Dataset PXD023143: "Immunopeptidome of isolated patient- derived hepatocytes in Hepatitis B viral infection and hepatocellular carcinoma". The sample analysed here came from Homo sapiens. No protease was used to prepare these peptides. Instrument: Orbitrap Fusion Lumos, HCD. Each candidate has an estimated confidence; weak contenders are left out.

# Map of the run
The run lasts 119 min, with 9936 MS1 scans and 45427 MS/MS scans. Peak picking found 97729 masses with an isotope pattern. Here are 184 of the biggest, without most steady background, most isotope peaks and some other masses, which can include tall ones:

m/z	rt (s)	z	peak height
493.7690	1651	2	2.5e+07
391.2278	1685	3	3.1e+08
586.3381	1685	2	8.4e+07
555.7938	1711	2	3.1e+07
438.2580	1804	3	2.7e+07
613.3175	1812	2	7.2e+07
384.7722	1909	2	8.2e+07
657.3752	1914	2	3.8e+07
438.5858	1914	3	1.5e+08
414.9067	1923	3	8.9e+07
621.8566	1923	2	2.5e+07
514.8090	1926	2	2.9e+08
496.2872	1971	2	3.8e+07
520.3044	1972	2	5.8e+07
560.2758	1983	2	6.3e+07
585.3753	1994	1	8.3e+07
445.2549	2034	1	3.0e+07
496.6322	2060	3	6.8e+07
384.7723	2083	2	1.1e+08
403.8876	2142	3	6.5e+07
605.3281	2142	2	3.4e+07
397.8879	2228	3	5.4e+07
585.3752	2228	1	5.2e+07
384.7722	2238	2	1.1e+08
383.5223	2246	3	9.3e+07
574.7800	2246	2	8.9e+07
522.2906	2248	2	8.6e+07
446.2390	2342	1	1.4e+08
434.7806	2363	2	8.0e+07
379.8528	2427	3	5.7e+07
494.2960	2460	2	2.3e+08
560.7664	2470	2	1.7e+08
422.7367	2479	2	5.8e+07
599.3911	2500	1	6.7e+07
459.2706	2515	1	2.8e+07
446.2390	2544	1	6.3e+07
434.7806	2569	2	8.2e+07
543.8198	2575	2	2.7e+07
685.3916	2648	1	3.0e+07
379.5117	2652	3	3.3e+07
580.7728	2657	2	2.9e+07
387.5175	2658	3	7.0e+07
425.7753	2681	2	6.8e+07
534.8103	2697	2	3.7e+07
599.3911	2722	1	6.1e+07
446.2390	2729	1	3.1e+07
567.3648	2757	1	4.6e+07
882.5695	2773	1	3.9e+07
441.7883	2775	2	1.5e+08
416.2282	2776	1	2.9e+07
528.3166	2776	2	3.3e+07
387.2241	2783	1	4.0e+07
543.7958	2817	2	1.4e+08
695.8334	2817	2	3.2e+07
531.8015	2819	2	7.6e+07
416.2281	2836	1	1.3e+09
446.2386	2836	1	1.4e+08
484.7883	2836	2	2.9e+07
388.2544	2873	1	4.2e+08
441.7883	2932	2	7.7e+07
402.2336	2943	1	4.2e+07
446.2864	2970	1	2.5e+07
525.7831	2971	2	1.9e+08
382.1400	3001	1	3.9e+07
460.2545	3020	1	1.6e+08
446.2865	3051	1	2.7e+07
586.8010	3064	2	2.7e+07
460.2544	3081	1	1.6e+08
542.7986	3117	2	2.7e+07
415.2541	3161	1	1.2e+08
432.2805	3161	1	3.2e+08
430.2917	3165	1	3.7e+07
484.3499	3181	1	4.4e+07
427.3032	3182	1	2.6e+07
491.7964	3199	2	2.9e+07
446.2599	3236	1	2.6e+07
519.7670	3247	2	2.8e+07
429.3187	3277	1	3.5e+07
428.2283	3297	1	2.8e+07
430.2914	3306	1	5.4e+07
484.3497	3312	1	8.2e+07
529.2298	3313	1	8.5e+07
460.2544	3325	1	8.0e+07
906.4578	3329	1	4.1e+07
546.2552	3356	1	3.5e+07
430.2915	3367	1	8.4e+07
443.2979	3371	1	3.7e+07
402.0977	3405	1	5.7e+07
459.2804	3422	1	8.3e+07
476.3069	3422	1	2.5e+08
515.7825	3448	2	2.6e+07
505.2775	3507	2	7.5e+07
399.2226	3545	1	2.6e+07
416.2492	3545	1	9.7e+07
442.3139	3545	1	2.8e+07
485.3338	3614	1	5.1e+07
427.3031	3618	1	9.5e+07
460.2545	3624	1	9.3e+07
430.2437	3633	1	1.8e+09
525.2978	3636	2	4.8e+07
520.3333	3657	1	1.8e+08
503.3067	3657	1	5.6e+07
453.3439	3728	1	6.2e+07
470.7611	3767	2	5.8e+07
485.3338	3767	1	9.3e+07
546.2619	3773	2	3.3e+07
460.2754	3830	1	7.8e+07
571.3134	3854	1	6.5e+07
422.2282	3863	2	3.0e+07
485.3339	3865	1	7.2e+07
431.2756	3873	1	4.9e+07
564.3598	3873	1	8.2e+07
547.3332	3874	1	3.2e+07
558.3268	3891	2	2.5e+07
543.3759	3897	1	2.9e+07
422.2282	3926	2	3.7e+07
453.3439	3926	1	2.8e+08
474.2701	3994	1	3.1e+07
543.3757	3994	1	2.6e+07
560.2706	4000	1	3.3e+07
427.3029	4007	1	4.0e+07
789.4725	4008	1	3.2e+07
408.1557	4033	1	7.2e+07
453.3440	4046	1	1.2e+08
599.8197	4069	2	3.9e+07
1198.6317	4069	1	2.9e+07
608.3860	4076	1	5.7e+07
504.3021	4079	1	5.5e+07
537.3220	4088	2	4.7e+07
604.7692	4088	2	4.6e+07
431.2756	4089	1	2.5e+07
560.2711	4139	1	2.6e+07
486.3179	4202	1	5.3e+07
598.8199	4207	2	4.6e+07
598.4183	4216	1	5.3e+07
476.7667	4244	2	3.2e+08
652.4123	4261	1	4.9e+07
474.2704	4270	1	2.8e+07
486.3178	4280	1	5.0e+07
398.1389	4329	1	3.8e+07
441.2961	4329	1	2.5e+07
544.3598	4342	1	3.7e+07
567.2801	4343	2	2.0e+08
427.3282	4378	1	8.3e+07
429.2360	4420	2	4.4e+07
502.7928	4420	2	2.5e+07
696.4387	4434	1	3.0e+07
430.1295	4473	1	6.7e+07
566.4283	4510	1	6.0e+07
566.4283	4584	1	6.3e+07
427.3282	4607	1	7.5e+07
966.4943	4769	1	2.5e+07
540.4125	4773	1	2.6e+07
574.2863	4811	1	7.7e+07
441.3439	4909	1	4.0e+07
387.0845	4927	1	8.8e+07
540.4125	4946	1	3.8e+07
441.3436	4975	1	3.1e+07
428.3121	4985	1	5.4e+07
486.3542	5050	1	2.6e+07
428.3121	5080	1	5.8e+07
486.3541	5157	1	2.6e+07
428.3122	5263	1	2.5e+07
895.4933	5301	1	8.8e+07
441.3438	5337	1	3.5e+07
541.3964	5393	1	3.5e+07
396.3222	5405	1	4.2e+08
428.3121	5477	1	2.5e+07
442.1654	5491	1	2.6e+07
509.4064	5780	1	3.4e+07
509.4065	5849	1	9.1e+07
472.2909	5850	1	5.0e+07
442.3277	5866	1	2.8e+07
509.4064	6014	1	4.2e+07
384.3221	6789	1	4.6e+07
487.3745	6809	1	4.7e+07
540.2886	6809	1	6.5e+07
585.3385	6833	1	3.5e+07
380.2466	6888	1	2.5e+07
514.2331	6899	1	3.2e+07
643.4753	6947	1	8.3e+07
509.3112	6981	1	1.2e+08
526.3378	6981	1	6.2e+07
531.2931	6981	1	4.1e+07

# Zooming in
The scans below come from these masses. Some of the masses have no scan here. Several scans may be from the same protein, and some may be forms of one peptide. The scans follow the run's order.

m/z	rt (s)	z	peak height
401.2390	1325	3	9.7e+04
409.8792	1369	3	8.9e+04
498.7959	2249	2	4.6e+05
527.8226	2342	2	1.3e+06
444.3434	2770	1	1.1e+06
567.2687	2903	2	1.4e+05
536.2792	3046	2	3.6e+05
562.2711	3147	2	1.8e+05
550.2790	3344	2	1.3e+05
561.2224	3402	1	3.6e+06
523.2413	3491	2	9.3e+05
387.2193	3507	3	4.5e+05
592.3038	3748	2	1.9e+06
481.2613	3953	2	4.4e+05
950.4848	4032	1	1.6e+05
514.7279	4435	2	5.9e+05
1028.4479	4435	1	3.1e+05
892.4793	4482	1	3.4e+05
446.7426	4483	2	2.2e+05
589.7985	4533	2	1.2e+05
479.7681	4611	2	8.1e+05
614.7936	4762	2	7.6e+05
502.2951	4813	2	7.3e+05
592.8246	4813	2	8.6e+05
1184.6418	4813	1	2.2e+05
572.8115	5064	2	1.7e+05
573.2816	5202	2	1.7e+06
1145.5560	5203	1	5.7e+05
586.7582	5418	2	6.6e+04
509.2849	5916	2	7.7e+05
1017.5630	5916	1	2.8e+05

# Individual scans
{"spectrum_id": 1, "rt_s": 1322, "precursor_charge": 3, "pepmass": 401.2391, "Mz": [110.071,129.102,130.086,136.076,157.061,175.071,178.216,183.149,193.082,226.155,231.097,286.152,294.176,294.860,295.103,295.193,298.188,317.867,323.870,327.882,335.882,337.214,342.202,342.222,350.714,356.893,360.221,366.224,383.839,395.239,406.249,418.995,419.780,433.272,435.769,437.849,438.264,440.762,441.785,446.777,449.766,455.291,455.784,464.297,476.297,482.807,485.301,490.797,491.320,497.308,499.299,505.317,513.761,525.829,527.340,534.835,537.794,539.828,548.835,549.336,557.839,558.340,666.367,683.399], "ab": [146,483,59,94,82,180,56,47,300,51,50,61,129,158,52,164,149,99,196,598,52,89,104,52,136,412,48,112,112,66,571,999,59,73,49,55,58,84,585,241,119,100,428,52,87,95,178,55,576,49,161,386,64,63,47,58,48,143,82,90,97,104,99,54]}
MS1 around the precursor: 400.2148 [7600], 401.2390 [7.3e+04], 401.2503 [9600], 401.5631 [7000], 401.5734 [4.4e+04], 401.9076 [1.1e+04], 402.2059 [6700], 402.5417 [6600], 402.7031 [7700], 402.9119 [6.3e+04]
Rank 1: RERIQKVVSS (confidence 95%)
Protein: Nondiscriminating glutamyl-tRNA synthetase EARS2, mitochondrial (EARS2, Q5JPH6)
Interpreted peaks:
406.249 → b6++
455.784 → b7++
505.317 → b8++
193.082 → y2+
446.777 → b7-H2O++
175.071 → y2-H2O+
539.828 → b9-H2O++
342.202 → b5++
666.367 → b5-NH3+
549.336 → b9++ isotope
548.835 → b9++
395.239 → precursor-H2O+++
286.152 → b2+
683.399 → b5+

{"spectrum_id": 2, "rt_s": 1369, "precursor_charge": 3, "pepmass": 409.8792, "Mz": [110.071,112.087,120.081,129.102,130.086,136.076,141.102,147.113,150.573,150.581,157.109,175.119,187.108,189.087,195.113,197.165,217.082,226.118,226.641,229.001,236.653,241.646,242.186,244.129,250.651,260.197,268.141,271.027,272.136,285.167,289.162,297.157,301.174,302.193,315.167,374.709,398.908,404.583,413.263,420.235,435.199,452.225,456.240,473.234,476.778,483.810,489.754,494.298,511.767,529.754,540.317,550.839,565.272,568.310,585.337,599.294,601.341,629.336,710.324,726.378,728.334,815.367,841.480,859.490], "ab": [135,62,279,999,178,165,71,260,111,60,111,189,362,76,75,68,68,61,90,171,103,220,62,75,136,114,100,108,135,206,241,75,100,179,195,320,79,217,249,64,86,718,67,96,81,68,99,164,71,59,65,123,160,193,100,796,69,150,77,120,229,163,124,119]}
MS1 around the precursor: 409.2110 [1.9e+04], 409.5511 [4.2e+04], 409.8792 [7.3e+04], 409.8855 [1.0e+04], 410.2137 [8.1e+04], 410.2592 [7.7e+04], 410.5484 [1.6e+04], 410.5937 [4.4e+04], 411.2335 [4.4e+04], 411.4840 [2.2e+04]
Rank 1: RQKSEFYNR (confidence 99%)
Protein: Pleckstrin homology-like domain family B member 2 (PHLDB2, Q86SQ0)
Interpreted peaks:
599.294 → y4+
452.225 → y3+
120.081 → imm F
413.263 → b3+
289.162 → y2+
728.334 → y5+
241.646 → b4-H2O++
285.167 → b2+
175.119 → y1+
136.076 → imm Y
815.367 → y6+
629.336 → b5+
250.651 → b4++
272.136 → y2-NH3+
157.109 → y1-H2O+
268.141 → b2-NH3+
473.234 → internal QKSE
435.199 → y3-NH3+
710.324 → y5-H2O+
189.087 → internal SE-CO
601.341 → a5+
217.082 → internal SE
112.087 → imm R-NH3

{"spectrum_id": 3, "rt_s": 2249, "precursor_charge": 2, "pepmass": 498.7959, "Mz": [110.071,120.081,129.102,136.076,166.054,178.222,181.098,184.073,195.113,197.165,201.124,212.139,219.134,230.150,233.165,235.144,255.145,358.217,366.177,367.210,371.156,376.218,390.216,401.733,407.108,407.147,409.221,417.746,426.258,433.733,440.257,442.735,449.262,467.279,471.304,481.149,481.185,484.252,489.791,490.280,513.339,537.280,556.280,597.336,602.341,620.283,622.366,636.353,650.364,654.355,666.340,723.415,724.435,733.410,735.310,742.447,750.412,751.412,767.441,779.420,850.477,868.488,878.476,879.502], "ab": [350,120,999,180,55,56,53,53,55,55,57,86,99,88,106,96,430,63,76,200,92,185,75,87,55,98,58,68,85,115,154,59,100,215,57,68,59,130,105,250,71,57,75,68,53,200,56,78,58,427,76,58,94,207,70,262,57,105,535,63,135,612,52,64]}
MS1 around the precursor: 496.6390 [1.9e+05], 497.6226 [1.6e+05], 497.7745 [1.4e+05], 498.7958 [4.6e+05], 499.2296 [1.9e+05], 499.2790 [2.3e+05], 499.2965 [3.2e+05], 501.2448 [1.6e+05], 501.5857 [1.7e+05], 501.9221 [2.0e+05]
Rank 1: KTLGLTQHV (confidence 99%)
Protein: Group XIIA secretory phospholipase A2 (PLA2G12A, Q9BZM1)
Interpreted peaks:
868.488 → y8+
767.441 → y7+
255.145 → y2+
654.355 → y6+
110.071 → imm H
742.447 → b7+
490.280 → precursor-NH3++
440.257 → b8++
850.477 → y8-H2O+
484.252 → y4+
489.791 → precursor-H2O++
724.435 → b7-H2O+
230.150 → b2+
212.139 → b2-H2O+
636.353 → y6-H2O+
366.177 → y3-NH3+
513.339 → b5+
597.336 → y5+
879.502 → b8+
750.412 → y7-NH3+

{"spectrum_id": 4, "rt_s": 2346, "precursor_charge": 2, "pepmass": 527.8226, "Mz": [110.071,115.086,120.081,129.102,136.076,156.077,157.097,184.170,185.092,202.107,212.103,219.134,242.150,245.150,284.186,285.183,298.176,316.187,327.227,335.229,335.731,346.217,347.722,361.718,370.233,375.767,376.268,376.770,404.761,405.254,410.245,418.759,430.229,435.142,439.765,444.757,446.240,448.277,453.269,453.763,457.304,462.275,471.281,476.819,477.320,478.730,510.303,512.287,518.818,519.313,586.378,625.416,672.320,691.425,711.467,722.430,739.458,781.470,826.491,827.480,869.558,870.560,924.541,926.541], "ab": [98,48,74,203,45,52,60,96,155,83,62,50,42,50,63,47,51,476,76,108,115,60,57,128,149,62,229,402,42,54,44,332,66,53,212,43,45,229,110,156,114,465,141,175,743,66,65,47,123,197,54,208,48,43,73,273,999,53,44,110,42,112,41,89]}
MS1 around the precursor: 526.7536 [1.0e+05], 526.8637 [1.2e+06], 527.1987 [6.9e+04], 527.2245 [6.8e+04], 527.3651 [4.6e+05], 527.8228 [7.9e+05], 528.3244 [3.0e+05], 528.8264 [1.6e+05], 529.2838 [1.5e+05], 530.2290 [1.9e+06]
Rank 1: KVRIQNPSL (confidence 99%)
Protein: Ankyrin repeat domain-containing protein 40 (ANKRD40, Q6AI12)
Interpreted peaks:
739.458 → b6+
316.187 → y3+
462.275 → b8++
418.759 → b7++
722.430 → b6-NH3+
625.416 → b5+
519.313 → precursor-NH3++
453.763 → b8-NH3++
185.092 → internal PS
370.233 → b6++
361.718 → b6-NH3++
518.818 → precursor-H2O++
453.269 → b8-H2O++
827.480 → y7+
926.541 → y8+
711.467 → a6+
430.229 → y4+
212.103 → internal NP
157.097 → internal PS-CO
298.176 → y3-H2O+
219.134 → y2+
410.245 → b7-NH3++
242.150 → internal IQ

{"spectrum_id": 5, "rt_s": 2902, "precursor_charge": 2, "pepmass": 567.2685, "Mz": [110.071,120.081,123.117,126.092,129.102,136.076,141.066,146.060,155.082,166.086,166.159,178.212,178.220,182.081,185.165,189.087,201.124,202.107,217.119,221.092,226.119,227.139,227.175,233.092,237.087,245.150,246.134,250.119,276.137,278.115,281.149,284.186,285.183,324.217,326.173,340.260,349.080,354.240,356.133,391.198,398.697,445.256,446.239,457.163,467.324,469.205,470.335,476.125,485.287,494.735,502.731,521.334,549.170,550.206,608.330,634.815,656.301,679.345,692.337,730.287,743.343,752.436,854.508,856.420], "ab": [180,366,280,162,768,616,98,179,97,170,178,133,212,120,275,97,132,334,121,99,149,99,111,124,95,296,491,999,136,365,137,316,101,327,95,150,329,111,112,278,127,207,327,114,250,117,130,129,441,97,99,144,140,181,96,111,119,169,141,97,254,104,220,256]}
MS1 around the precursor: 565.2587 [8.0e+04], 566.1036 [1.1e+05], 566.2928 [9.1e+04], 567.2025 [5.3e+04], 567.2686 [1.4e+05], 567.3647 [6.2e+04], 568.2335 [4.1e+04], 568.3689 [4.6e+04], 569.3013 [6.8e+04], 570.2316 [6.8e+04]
Rank 1: NYLSTM[Oxidation]KNF (confidence 60%); anything else (confidence 40%)
Protein: Alpha-1,3-mannosyl-glycoprotein 4-beta-N-acetylglucosaminyltransferase B (MGAT4B, Q9UQ53), if the peptide is right
Interpreted peaks:
250.119 → a2+
136.076 → imm Y
120.081 → imm F
278.115 → b2+
391.198 → b3+
856.420 → y7+
743.343 → y6+
166.086 → y1+
679.345 → y6-CH4SO+
656.301 → y5+

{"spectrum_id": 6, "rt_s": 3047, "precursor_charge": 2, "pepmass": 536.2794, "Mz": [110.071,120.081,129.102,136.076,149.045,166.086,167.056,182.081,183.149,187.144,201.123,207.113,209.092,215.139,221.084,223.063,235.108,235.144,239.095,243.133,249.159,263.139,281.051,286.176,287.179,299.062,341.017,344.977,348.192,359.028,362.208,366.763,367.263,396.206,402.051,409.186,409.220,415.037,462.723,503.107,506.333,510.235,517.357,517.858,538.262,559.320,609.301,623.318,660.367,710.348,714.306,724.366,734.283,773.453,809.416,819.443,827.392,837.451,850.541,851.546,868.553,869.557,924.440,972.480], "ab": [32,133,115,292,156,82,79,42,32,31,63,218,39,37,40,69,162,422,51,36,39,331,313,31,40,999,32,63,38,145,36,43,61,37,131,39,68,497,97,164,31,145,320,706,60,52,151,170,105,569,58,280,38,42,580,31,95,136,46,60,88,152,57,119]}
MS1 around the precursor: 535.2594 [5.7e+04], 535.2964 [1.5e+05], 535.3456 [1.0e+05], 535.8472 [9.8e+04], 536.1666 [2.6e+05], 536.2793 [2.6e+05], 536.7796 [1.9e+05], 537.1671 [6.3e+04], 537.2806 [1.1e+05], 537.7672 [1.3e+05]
Rank 1: VYVTAESRF (confidence 98%)
Protein: Tyrosine-protein kinase ABL2 (ABL2, P42684)
Interpreted peaks:
809.416 → y7+
710.348 → y6+
235.144 → a2+
263.139 → b2+
136.076 → imm Y
609.301 → y5+
120.081 → imm F
972.480 → y8+
166.086 → y1+
409.220 → y3+
538.262 → y4+
396.206 → y7-H2O++
362.208 → b3+

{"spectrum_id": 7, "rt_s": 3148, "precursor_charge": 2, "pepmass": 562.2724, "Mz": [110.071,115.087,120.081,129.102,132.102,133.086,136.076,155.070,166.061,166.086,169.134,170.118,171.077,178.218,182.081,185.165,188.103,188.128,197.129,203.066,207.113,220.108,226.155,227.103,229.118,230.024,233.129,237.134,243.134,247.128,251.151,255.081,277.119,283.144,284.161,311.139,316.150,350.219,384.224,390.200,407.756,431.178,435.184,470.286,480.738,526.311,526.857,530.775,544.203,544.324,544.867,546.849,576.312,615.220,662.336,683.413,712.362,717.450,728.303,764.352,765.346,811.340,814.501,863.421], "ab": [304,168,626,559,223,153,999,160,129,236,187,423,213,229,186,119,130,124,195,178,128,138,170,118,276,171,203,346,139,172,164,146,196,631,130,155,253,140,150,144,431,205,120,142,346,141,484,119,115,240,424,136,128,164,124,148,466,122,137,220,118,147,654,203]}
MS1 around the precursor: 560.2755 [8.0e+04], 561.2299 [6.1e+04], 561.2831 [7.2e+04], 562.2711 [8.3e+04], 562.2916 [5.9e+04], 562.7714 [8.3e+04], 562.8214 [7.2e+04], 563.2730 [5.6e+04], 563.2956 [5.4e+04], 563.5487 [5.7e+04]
Rank 1: no reliable match

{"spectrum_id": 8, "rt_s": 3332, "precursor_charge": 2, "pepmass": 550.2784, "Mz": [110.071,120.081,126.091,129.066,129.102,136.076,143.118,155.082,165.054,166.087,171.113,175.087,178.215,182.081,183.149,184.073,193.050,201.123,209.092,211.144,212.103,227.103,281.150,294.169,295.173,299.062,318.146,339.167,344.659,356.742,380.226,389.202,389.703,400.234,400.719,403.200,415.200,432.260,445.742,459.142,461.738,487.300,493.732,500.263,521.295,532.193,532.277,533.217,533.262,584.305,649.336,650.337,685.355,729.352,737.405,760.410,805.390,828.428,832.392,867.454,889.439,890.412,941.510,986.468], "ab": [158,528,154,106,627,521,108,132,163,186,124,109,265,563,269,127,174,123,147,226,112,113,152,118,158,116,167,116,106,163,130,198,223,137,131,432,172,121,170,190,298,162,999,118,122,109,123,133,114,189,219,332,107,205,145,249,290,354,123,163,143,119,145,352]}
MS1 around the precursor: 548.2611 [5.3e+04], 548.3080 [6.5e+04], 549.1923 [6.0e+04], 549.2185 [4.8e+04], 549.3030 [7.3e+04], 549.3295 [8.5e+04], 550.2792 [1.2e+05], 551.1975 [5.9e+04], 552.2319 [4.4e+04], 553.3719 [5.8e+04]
Rank 1: IPGM[Oxidation]FKEVY (confidence 99%)
Protein: Cytoplasmic aconitate hydratase (ACO1, P21399)
Interpreted peaks:
493.732 → y8++
182.081 → y1+
120.081 → imm F
136.076 → imm Y
986.468 → y8+
461.738 → y8-CH4SO++
183.149 → a2+
211.144 → b2+
415.200 → b4+
281.150 → y2+
832.392 → y6+
685.355 → y5+

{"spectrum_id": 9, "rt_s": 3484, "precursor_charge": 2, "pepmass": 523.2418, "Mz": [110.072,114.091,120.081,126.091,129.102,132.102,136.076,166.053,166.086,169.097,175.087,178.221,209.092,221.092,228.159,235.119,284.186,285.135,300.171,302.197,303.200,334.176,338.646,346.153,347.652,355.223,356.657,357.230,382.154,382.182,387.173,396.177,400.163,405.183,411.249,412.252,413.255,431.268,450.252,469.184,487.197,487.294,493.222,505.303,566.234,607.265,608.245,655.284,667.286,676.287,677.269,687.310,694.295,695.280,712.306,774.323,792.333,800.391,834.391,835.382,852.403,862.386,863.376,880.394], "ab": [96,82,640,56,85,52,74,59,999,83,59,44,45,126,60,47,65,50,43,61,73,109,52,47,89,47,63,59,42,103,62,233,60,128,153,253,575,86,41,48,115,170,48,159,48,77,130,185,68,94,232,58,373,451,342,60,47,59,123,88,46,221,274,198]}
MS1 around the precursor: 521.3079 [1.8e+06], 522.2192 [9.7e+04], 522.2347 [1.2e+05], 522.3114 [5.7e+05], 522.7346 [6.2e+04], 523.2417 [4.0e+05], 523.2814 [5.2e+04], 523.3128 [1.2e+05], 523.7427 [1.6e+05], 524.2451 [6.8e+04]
Rank 1: QPHFDSPAF (confidence 90%)
Protein: E3 ubiquitin/ISG15 ligase TRIM25 (TRIM25, Q14258)
Interpreted peaks:
166.086 → y1+
120.081 → imm F
695.280 → b6-NH3+
694.295 → b6-H2O+
712.306 → b6+
863.376 → b8-NH3+
396.177 → b7-H2O++
862.386 → b8-H2O+
880.394 → b8+
608.245 → b5-NH3+
405.183 → b7++
487.197 → internal HFDS
334.176 → y3+
110.072 → imm H
347.652 → b6-H2O++
169.097 → internal PA
607.265 → b5-H2O+
356.657 → b6++
400.163 → internal HFD
285.135 → internal HF
493.222 → b4-NH3+
235.119 → internal PH
346.153 → b3-NH3+
792.333 → b7-NH3+
852.403 → a8+
209.092 → b2-NH3+

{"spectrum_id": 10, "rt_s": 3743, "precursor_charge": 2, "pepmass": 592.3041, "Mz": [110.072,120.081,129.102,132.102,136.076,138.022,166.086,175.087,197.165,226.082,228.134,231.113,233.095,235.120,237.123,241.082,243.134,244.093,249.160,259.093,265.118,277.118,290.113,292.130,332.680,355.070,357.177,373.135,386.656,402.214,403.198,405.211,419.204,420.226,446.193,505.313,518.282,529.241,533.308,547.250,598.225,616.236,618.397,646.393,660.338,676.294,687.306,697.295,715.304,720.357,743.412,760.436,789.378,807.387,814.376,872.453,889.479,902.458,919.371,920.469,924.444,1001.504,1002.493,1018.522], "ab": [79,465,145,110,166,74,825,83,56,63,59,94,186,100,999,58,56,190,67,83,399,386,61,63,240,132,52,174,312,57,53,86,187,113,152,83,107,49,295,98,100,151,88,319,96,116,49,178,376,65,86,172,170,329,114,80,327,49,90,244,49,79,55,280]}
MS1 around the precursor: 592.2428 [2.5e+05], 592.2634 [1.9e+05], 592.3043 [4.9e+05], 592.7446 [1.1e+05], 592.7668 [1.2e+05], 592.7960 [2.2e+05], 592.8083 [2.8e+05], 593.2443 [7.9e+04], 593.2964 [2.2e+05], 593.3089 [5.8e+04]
Rank 1: KYQIINEEF (confidence 99%)
Protein: BLOC-2 complex member HPS3 (HPS3, Q969F9)
Interpreted peaks:
166.086 → y1+
120.081 → imm F
277.118 → y2-H2O+
889.479 → b7+
646.393 → b5+
533.308 → b4+
1018.522 → b8+
373.135 → internal NEE
760.436 → b6+
136.076 → imm Y
420.226 → b3+
618.397 → a5+
405.211 → internal YQI
743.412 → b6-NH3+
505.313 → a4+
872.453 → b7-NH3+
1001.504 → b8-NH3+
402.214 → b3-H2O+
403.198 → b3-NH3+
357.177 → internal INE

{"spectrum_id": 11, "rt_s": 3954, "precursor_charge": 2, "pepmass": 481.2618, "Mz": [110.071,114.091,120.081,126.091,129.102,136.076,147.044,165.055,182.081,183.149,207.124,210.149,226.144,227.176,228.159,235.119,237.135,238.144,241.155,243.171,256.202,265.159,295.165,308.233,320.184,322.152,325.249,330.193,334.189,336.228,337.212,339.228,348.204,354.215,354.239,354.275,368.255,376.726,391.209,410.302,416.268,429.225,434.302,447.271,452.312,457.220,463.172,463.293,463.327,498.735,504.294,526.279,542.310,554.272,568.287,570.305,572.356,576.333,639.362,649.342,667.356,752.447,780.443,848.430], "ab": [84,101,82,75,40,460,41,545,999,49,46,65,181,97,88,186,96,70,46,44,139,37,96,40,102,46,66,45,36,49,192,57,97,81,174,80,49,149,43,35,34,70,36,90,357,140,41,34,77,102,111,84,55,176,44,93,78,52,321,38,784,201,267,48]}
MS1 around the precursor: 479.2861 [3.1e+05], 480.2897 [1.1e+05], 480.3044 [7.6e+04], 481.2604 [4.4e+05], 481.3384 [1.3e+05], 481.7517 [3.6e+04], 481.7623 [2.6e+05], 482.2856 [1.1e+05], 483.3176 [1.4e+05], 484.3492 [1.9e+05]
Rank 1: LPHVGYLY (confidence 99%)
Protein: BLOC-2 complex member HPS3 (HPS3, Q969F9)
Interpreted peaks:
182.081 → y1+
667.356 → b6+
136.076 → imm Y
639.362 → a6+
780.443 → b7+
752.447 → a7+
554.272 → internal PHVGY
457.220 → internal HVGY
504.294 → b5+
348.204 → b3+
295.165 → y2+
447.271 → b4+
110.071 → imm H
183.149 → a2+
848.430 → y7+
330.193 → b3-H2O+
391.209 → internal PHVG
649.342 → b6-H2O+
334.189 → internal PHV

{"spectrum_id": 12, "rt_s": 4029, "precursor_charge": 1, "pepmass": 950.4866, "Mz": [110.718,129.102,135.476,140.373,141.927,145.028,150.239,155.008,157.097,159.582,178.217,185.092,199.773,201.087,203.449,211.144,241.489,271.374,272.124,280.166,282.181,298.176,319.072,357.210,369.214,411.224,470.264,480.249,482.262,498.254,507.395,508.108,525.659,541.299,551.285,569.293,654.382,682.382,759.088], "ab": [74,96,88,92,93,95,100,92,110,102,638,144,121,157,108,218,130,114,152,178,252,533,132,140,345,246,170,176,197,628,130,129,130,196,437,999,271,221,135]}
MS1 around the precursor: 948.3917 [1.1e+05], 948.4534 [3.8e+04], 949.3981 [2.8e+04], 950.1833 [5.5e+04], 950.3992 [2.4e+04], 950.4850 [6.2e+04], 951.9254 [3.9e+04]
Rank 1: SPLAEAISY (confidence 99%)
Protein: Ankyrin repeat domain-containing protein 13C (ANKRD13C, Q8N6S4)
Interpreted peaks:
569.293 → b6+
498.254 → b5+
298.176 → b3+
551.285 → b6-H2O+
369.214 → b4+
654.382 → a7+
282.181 → internal PLA
411.224 → internal PLAE
682.382 → b7+
211.144 → internal PL
482.262 → internal PLAEA
541.299 → a6+
480.249 → b5-H2O+
470.264 → a5+
201.087 → internal AE
272.124 → internal AEA
185.092 → b2+
157.097 → a2+

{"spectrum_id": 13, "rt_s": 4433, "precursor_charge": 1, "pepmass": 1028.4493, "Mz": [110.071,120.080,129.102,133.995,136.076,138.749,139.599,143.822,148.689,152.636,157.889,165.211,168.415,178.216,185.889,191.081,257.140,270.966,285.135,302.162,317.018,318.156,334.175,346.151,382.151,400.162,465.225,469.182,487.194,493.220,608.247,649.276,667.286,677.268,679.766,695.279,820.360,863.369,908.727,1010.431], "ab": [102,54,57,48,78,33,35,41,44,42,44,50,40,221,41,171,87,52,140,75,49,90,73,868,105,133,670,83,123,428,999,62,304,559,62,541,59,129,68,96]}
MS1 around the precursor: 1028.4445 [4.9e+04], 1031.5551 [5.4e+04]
Compared with scan 9, the neutral mass is about 17.03 Da lighter. Shared peaks include that scan's y3+. Shifted by that mass: that scan's b6+ to 695.279, b8+ to 863.369.
Rank 1: [Gln->pyro-Glu]-QPHFDSPAF (confidence 99%)
Protein: E3 ubiquitin/ISG15 ligase TRIM25 (TRIM25, Q14258)
Interpreted peaks:
608.247 → b5+
346.151 → b3+
465.225 → a4+
677.268 → b6-H2O+
695.279 → b6+
493.220 → b4+
667.286 → a6+
285.135 → internal HF
400.162 → internal HFD
863.369 → b8+
487.194 → internal HFDS
110.071 → imm H
1010.431 → precursor-H2O+
318.156 → a3+
257.140 → internal HF-CO
334.175 → y3+
820.360 → y7+
120.080 → imm F

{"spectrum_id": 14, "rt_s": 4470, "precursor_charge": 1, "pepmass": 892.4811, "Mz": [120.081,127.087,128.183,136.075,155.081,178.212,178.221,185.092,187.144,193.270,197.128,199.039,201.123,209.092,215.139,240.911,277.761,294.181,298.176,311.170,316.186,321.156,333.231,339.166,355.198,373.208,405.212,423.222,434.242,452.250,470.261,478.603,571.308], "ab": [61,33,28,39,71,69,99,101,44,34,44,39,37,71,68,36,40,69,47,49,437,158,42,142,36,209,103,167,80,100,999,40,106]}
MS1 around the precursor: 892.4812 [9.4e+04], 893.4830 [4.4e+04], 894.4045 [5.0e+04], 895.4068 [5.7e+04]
Rank 1: [Gln->pyro-Glu]-QPITPGPSI (confidence 99%)
Protein: Lysine-specific histone demethylase 1A (KDM1A, O60341)
Interpreted peaks:
470.261 → y5+
316.186 → y3+
373.208 → y4+
423.222 → b4+
339.166 → internal PGPS
571.308 → y6+
405.212 → b4-H2O+
185.092 → internal PS
452.250 → y5-H2O+
155.081 → internal PG
209.092 → b2+
294.181 → a3+
215.139 → internal IT
298.176 → y3-H2O+
187.144 → internal IT-CO
197.128 → internal IT-H2O
201.123 → y2-H2O+
355.198 → y4-H2O+
127.087 → internal PG-CO

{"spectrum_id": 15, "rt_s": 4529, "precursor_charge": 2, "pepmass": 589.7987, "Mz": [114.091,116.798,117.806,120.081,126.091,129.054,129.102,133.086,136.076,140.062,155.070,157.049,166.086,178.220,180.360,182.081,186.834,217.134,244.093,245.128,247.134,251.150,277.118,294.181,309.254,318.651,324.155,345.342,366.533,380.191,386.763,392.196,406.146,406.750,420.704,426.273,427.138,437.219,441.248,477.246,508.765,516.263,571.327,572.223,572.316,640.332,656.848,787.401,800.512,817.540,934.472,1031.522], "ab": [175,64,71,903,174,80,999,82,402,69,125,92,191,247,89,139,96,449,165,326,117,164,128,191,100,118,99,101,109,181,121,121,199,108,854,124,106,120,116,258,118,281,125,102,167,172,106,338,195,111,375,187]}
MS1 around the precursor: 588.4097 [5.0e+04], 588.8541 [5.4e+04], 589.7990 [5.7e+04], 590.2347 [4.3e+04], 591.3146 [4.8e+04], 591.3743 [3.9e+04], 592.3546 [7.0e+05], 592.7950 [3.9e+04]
Rank 1: FPFFTQTKY (confidence 99%)
Protein: Cadherin-5 (CDH5, P33151)
Interpreted peaks:
120.081 → imm F
217.134 → a2+
136.076 → imm Y
934.472 → y7+
787.401 → y6+
245.128 → b2+
516.263 → y8++
1031.522 → y8+
640.332 → y5+
182.081 → y1+
392.196 → b3+

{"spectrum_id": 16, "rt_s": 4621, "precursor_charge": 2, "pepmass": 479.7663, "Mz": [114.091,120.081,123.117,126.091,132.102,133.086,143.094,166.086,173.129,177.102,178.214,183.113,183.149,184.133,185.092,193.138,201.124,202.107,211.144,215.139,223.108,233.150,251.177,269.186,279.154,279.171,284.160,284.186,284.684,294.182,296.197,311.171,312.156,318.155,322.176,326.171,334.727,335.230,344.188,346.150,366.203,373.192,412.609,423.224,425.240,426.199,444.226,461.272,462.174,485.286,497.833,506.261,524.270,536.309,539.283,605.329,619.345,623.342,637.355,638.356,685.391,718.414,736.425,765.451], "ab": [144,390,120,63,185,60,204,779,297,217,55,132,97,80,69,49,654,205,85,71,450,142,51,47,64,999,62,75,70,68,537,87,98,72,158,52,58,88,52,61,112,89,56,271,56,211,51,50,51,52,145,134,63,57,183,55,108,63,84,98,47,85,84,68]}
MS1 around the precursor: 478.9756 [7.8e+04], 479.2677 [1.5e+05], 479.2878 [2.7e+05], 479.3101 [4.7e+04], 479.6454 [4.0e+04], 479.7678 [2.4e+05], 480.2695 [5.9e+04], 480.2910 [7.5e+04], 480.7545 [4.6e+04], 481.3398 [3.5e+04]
Rank 1: LPPVETVGF (confidence 99%)
Protein: U5 small nuclear ribonucleoprotein TSSC4 (TSSC4, Q9Y5U2)
Interpreted peaks:
166.086 → y1+
223.108 → y2+
120.081 → imm F
423.224 → y4+
322.176 → y3+
619.345 → b6-H2O+
183.149 → a2+
211.144 → b2+
718.414 → b7-H2O+
736.425 → b7+
637.355 → b6+
294.182 → internal PPV
524.270 → internal PPVET
623.342 → internal PPVETV
536.309 → b5+
326.171 → internal PVE

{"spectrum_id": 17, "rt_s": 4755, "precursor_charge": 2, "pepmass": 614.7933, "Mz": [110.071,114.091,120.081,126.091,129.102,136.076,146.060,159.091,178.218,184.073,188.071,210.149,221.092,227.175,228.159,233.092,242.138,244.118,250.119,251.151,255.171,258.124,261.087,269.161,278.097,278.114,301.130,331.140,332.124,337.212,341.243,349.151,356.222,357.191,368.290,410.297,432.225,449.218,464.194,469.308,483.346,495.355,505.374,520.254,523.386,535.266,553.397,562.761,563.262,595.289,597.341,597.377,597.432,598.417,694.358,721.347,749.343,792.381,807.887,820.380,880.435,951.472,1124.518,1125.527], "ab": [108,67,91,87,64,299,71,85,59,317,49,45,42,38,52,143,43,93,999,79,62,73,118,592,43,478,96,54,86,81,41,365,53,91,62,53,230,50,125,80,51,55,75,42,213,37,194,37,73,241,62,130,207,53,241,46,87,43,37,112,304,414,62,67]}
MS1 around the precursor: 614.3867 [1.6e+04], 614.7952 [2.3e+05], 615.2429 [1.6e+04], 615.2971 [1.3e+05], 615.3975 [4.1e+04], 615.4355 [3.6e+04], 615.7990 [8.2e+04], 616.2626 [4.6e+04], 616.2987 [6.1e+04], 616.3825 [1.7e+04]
Rank 1: NYAWVYYHL (confidence 99%)
Protein: Interferon-induced protein with tetratricopeptide repeats 3 (IFIT3, O14879)
Interpreted peaks:
250.119 → a2+
269.161 → y2+
278.114 → b2+
951.472 → y7+
349.151 → b3+
880.435 → y6+
136.076 → imm Y
694.358 → y5+
595.289 → y4+
432.225 → y3+
464.194 → internal YYH
261.087 → b2-NH3+
110.071 → imm H
301.130 → internal YH
357.191 → internal AWV
332.124 → b3-NH3+
159.091 → imm W
251.151 → y2-H2O+
258.124 → internal AW
563.262 → internal VYYH
114.091 → y1-H2O+
331.140 → b3-H2O+
449.218 → internal WVY
520.254 → internal YAWV

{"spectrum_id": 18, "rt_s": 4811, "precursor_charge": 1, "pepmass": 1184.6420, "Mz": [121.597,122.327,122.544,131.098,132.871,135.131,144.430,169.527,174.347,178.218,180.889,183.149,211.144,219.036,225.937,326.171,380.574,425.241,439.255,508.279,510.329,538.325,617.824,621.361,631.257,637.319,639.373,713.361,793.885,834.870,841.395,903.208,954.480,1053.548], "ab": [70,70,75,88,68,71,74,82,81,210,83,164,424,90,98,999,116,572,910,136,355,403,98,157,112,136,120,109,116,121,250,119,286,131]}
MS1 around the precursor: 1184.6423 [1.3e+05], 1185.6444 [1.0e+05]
Rank 1: LPIDVTEGEVI (confidence 99%)
Protein: Polypyrimidine tract-binding protein 1 (PTBP1, P26599)
Interpreted peaks:
326.171 → internal PID
439.255 → b4+
425.241 → internal PIDV
211.144 → b2+
538.325 → b5+
510.329 → a5+
954.480 → b9+
183.149 → a2+
621.361 → b6-H2O+
1053.548 → b10+
639.373 → b6+

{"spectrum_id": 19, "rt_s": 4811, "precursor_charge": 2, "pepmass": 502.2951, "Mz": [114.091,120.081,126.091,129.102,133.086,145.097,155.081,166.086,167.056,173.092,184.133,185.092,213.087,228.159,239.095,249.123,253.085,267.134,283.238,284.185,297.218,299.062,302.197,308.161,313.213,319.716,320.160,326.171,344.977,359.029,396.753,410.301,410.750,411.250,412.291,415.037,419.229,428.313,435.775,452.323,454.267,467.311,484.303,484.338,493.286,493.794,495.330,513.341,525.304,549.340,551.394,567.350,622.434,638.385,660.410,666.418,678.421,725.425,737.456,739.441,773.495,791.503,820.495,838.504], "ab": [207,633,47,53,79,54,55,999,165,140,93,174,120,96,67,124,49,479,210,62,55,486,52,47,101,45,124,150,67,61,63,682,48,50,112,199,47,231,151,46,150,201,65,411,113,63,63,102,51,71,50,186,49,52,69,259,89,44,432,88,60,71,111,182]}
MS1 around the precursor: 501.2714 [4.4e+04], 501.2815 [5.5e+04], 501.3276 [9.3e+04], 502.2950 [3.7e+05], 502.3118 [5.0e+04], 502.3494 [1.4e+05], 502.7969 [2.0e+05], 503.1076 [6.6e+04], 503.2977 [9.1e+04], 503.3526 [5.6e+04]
Rank 1: DPLKLVATF (confidence 99%)
Protein: Signal transducer and activator of transcription 6 (STAT6, P42226)
Interpreted peaks:
166.086 → y1+
120.081 → imm F
267.134 → y2+
737.456 → b7+
666.418 → b6+
567.350 → b5+
838.504 → b8+
185.092 → a2+
435.775 → y8-H2O++
326.171 → b3+
454.267 → b4+
173.092 → internal AT
249.123 → y2-H2O+
320.160 → y3-H2O+
213.087 → b2+
493.286 → precursor-H2O++
412.291 → internal KLVA
820.495 → b8-H2O+
678.421 → y6+
791.503 → y7+
549.340 → b5-H2O+
660.410 → y6-H2O+
773.495 → y7-H2O+
155.081 → internal AT-H2O
145.097 → internal AT-CO
411.250 → b8-H2O++ isotope
551.394 → internal PLKLV
410.750 → b8-H2O++
308.161 → b3-H2O+
419.229 → y4-H2O+
452.323 → internal PLKL

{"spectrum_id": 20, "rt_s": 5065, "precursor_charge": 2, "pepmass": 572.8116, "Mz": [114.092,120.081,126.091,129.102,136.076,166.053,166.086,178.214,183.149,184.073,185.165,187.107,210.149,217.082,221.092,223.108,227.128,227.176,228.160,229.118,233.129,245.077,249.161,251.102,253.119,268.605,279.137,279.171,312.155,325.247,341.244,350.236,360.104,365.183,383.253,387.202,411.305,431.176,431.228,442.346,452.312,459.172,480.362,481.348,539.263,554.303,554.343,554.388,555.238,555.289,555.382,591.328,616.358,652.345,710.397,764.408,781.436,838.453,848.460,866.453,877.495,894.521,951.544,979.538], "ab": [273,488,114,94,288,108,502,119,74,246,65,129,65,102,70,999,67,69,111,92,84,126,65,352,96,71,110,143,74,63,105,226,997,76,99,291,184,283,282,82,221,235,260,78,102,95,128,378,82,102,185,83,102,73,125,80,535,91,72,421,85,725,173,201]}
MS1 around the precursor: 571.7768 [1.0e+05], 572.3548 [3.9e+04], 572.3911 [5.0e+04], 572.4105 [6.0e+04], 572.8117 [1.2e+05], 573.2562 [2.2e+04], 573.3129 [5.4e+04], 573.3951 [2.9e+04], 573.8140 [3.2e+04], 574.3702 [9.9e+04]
Rank 1: SYLARFQLF (confidence 99%)
Protein: Fatty acid desaturase 6 (FADS6, Q8N9I5)
Interpreted peaks:
223.108 → a2+
894.521 → y7+
781.436 → y6+
166.086 → y1+
120.081 → imm F
866.453 → b7+
251.102 → b2+
136.076 → imm Y
979.538 → b8+
951.544 → a8+
279.171 → y2+
710.397 → y5+
554.303 → y4+
838.453 → a7+
877.495 → y7-NH3+
591.328 → b5+
764.408 → y6-NH3+

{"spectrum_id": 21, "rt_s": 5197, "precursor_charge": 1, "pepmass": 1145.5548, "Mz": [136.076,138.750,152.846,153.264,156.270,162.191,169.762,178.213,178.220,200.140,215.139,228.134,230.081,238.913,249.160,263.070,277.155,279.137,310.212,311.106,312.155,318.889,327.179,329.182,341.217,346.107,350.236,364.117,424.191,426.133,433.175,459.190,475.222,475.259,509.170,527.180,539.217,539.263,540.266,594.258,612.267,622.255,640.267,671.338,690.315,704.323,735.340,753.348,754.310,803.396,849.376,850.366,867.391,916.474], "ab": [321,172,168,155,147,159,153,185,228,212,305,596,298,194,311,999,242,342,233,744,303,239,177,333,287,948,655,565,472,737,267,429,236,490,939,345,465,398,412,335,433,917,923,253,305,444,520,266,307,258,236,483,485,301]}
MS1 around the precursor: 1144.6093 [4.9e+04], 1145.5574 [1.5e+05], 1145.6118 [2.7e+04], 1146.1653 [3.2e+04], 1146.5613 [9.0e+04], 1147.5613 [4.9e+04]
Rank 1: IYM[Oxidation]DTLNIF (confidence 99%)
Protein: Growth hormone-inducible transmembrane protein (GHITM, Q9H3K2)
Interpreted peaks:
346.107 → internal M[Oxidation]DT-H2O
640.267 → b5+
622.255 → b5-H2O+
426.133 → internal YM[Oxidation]D
364.117 → internal M[Oxidation]DT
735.340 → b6-H2O+
867.391 → b7+
850.366 → b7-NH3+
424.191 → b3+
539.217 → b4+
612.267 → a5+
527.180 → internal YM[Oxidation]DT
329.182 → internal TLN
136.076 → imm Y
249.160 → a2+
916.474 → b8-CH4SO+
341.217 → internal LNI
753.348 → b6+
803.396 → b7-CH4SO+
277.155 → b2+
475.222 → b4-CH4SO+
849.376 → b7-H2O+

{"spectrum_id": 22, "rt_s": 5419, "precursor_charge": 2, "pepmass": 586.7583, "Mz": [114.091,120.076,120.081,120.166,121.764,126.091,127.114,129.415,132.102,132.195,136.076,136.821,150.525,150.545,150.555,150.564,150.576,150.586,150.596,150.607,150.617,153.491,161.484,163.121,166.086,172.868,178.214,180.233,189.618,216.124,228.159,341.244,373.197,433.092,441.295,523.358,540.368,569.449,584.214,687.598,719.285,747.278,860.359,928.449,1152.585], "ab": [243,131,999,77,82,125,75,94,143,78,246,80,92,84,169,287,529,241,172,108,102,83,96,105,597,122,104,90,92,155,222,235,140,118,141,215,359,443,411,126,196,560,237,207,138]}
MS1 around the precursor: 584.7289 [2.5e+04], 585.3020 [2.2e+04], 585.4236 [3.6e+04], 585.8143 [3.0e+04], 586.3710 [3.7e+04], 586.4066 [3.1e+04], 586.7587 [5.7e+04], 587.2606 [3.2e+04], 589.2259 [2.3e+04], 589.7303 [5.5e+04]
Rank 1: [Gln->pyro-Glu]-QHSTM[Oxidation]YLFF (confidence 95%)
Protein: Transmembrane protein 45B (TMEM45B, Q96B21)
Interpreted peaks:
120.081 → imm F
166.086 → y1+
747.278 → b6+
584.214 → b5+
136.076 → imm Y
860.359 → b7+
719.285 → a6+

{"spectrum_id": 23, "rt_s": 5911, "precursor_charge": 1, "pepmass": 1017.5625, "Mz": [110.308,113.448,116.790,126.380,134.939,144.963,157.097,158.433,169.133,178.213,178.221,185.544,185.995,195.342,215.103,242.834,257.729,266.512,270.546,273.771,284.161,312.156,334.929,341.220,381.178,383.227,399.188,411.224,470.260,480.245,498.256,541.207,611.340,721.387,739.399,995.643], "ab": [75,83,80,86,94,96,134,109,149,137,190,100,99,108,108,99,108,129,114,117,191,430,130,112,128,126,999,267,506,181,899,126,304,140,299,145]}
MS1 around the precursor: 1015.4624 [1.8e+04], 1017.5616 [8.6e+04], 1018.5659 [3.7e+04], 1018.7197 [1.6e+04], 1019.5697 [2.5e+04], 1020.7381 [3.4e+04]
Rank 1: SPVDVLQIF (confidence 99%)
Protein: Protein mono-ADP-ribosyltransferase PARP4 (PARP4, Q9UKK3)
Interpreted peaks:
399.188 → b4+
498.256 → b5+
470.260 → a5+
312.156 → internal PVD
611.340 → b6+
739.399 → b7+
411.224 → internal PVDV
284.161 → b3+
480.245 → b5-H2O+
721.387 → b7-H2O+
157.097 → a2+
381.178 → b4-H2O+
341.220 → internal VLQ
215.103 → internal VD

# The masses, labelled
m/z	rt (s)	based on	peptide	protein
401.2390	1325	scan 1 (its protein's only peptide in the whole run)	RERIQKVVSS	EARS2 (rests on one peptide)
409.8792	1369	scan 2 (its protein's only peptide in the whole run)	RQKSEFYNR	PHLDB2 (rests on one peptide)
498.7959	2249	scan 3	KTLGLTQHV	PLA2G12A
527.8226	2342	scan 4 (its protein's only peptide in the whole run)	KVRIQNPSL	ANKRD40 (rests on one peptide)
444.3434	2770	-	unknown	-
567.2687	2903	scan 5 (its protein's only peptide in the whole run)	NYLSTM[Oxidation]KNF (uncertain)	MGAT4B, if the peptide is right (rests on one peptide)
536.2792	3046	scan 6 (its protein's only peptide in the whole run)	VYVTAESRF	ABL2 (rests on one peptide)
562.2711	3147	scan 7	unknown	-
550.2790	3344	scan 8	IPGM[Oxidation]FKEVY	ACO1
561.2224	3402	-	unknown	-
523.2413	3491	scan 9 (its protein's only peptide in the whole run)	QPHFDSPAF	TRIM25 (rests on one peptide)
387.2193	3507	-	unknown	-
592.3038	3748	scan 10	KYQIINEEF	HPS3
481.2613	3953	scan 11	LPHVGYLY	HPS3
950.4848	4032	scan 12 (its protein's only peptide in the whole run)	SPLAEAISY	ANKRD13C (rests on one peptide)
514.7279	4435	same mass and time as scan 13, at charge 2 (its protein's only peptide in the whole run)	[Gln->pyro-Glu]-QPHFDSPAF	TRIM25 (rests on one peptide)
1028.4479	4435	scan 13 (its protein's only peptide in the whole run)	[Gln->pyro-Glu]-QPHFDSPAF	TRIM25 (rests on one peptide)
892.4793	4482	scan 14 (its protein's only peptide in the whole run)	[Gln->pyro-Glu]-QPITPGPSI	KDM1A (rests on one peptide)
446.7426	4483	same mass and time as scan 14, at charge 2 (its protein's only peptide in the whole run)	[Gln->pyro-Glu]-QPITPGPSI	KDM1A (rests on one peptide)
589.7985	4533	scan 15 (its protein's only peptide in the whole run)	FPFFTQTKY	CDH5 (rests on one peptide)
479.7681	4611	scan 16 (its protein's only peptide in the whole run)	LPPVETVGF	TSSC4 (rests on one peptide)
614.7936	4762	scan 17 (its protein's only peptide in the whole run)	NYAWVYYHL	IFIT3 (rests on one peptide)
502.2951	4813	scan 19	DPLKLVATF	STAT6
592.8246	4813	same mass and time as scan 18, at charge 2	LPIDVTEGEVI	PTBP1
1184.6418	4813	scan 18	LPIDVTEGEVI	PTBP1
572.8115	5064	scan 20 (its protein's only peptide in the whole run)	SYLARFQLF	FADS6 (rests on one peptide)
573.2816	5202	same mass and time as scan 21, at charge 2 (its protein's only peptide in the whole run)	IYM[Oxidation]DTLNIF	GHITM (rests on one peptide)
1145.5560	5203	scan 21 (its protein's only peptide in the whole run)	IYM[Oxidation]DTLNIF	GHITM (rests on one peptide)
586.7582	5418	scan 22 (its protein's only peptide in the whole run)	[Gln->pyro-Glu]-QHSTM[Oxidation]YLFF	TMEM45B (rests on one peptide)
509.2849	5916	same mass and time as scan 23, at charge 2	SPVDVLQIF	PARP4
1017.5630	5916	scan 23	SPVDVLQIF	PARP4

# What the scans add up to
- Scans 10 and 11: 2 peptides of BLOC-2 complex member HPS3 (HPS3, Q969F9). These scans cover residues 162-170 and 348-355 of its 1004 residues.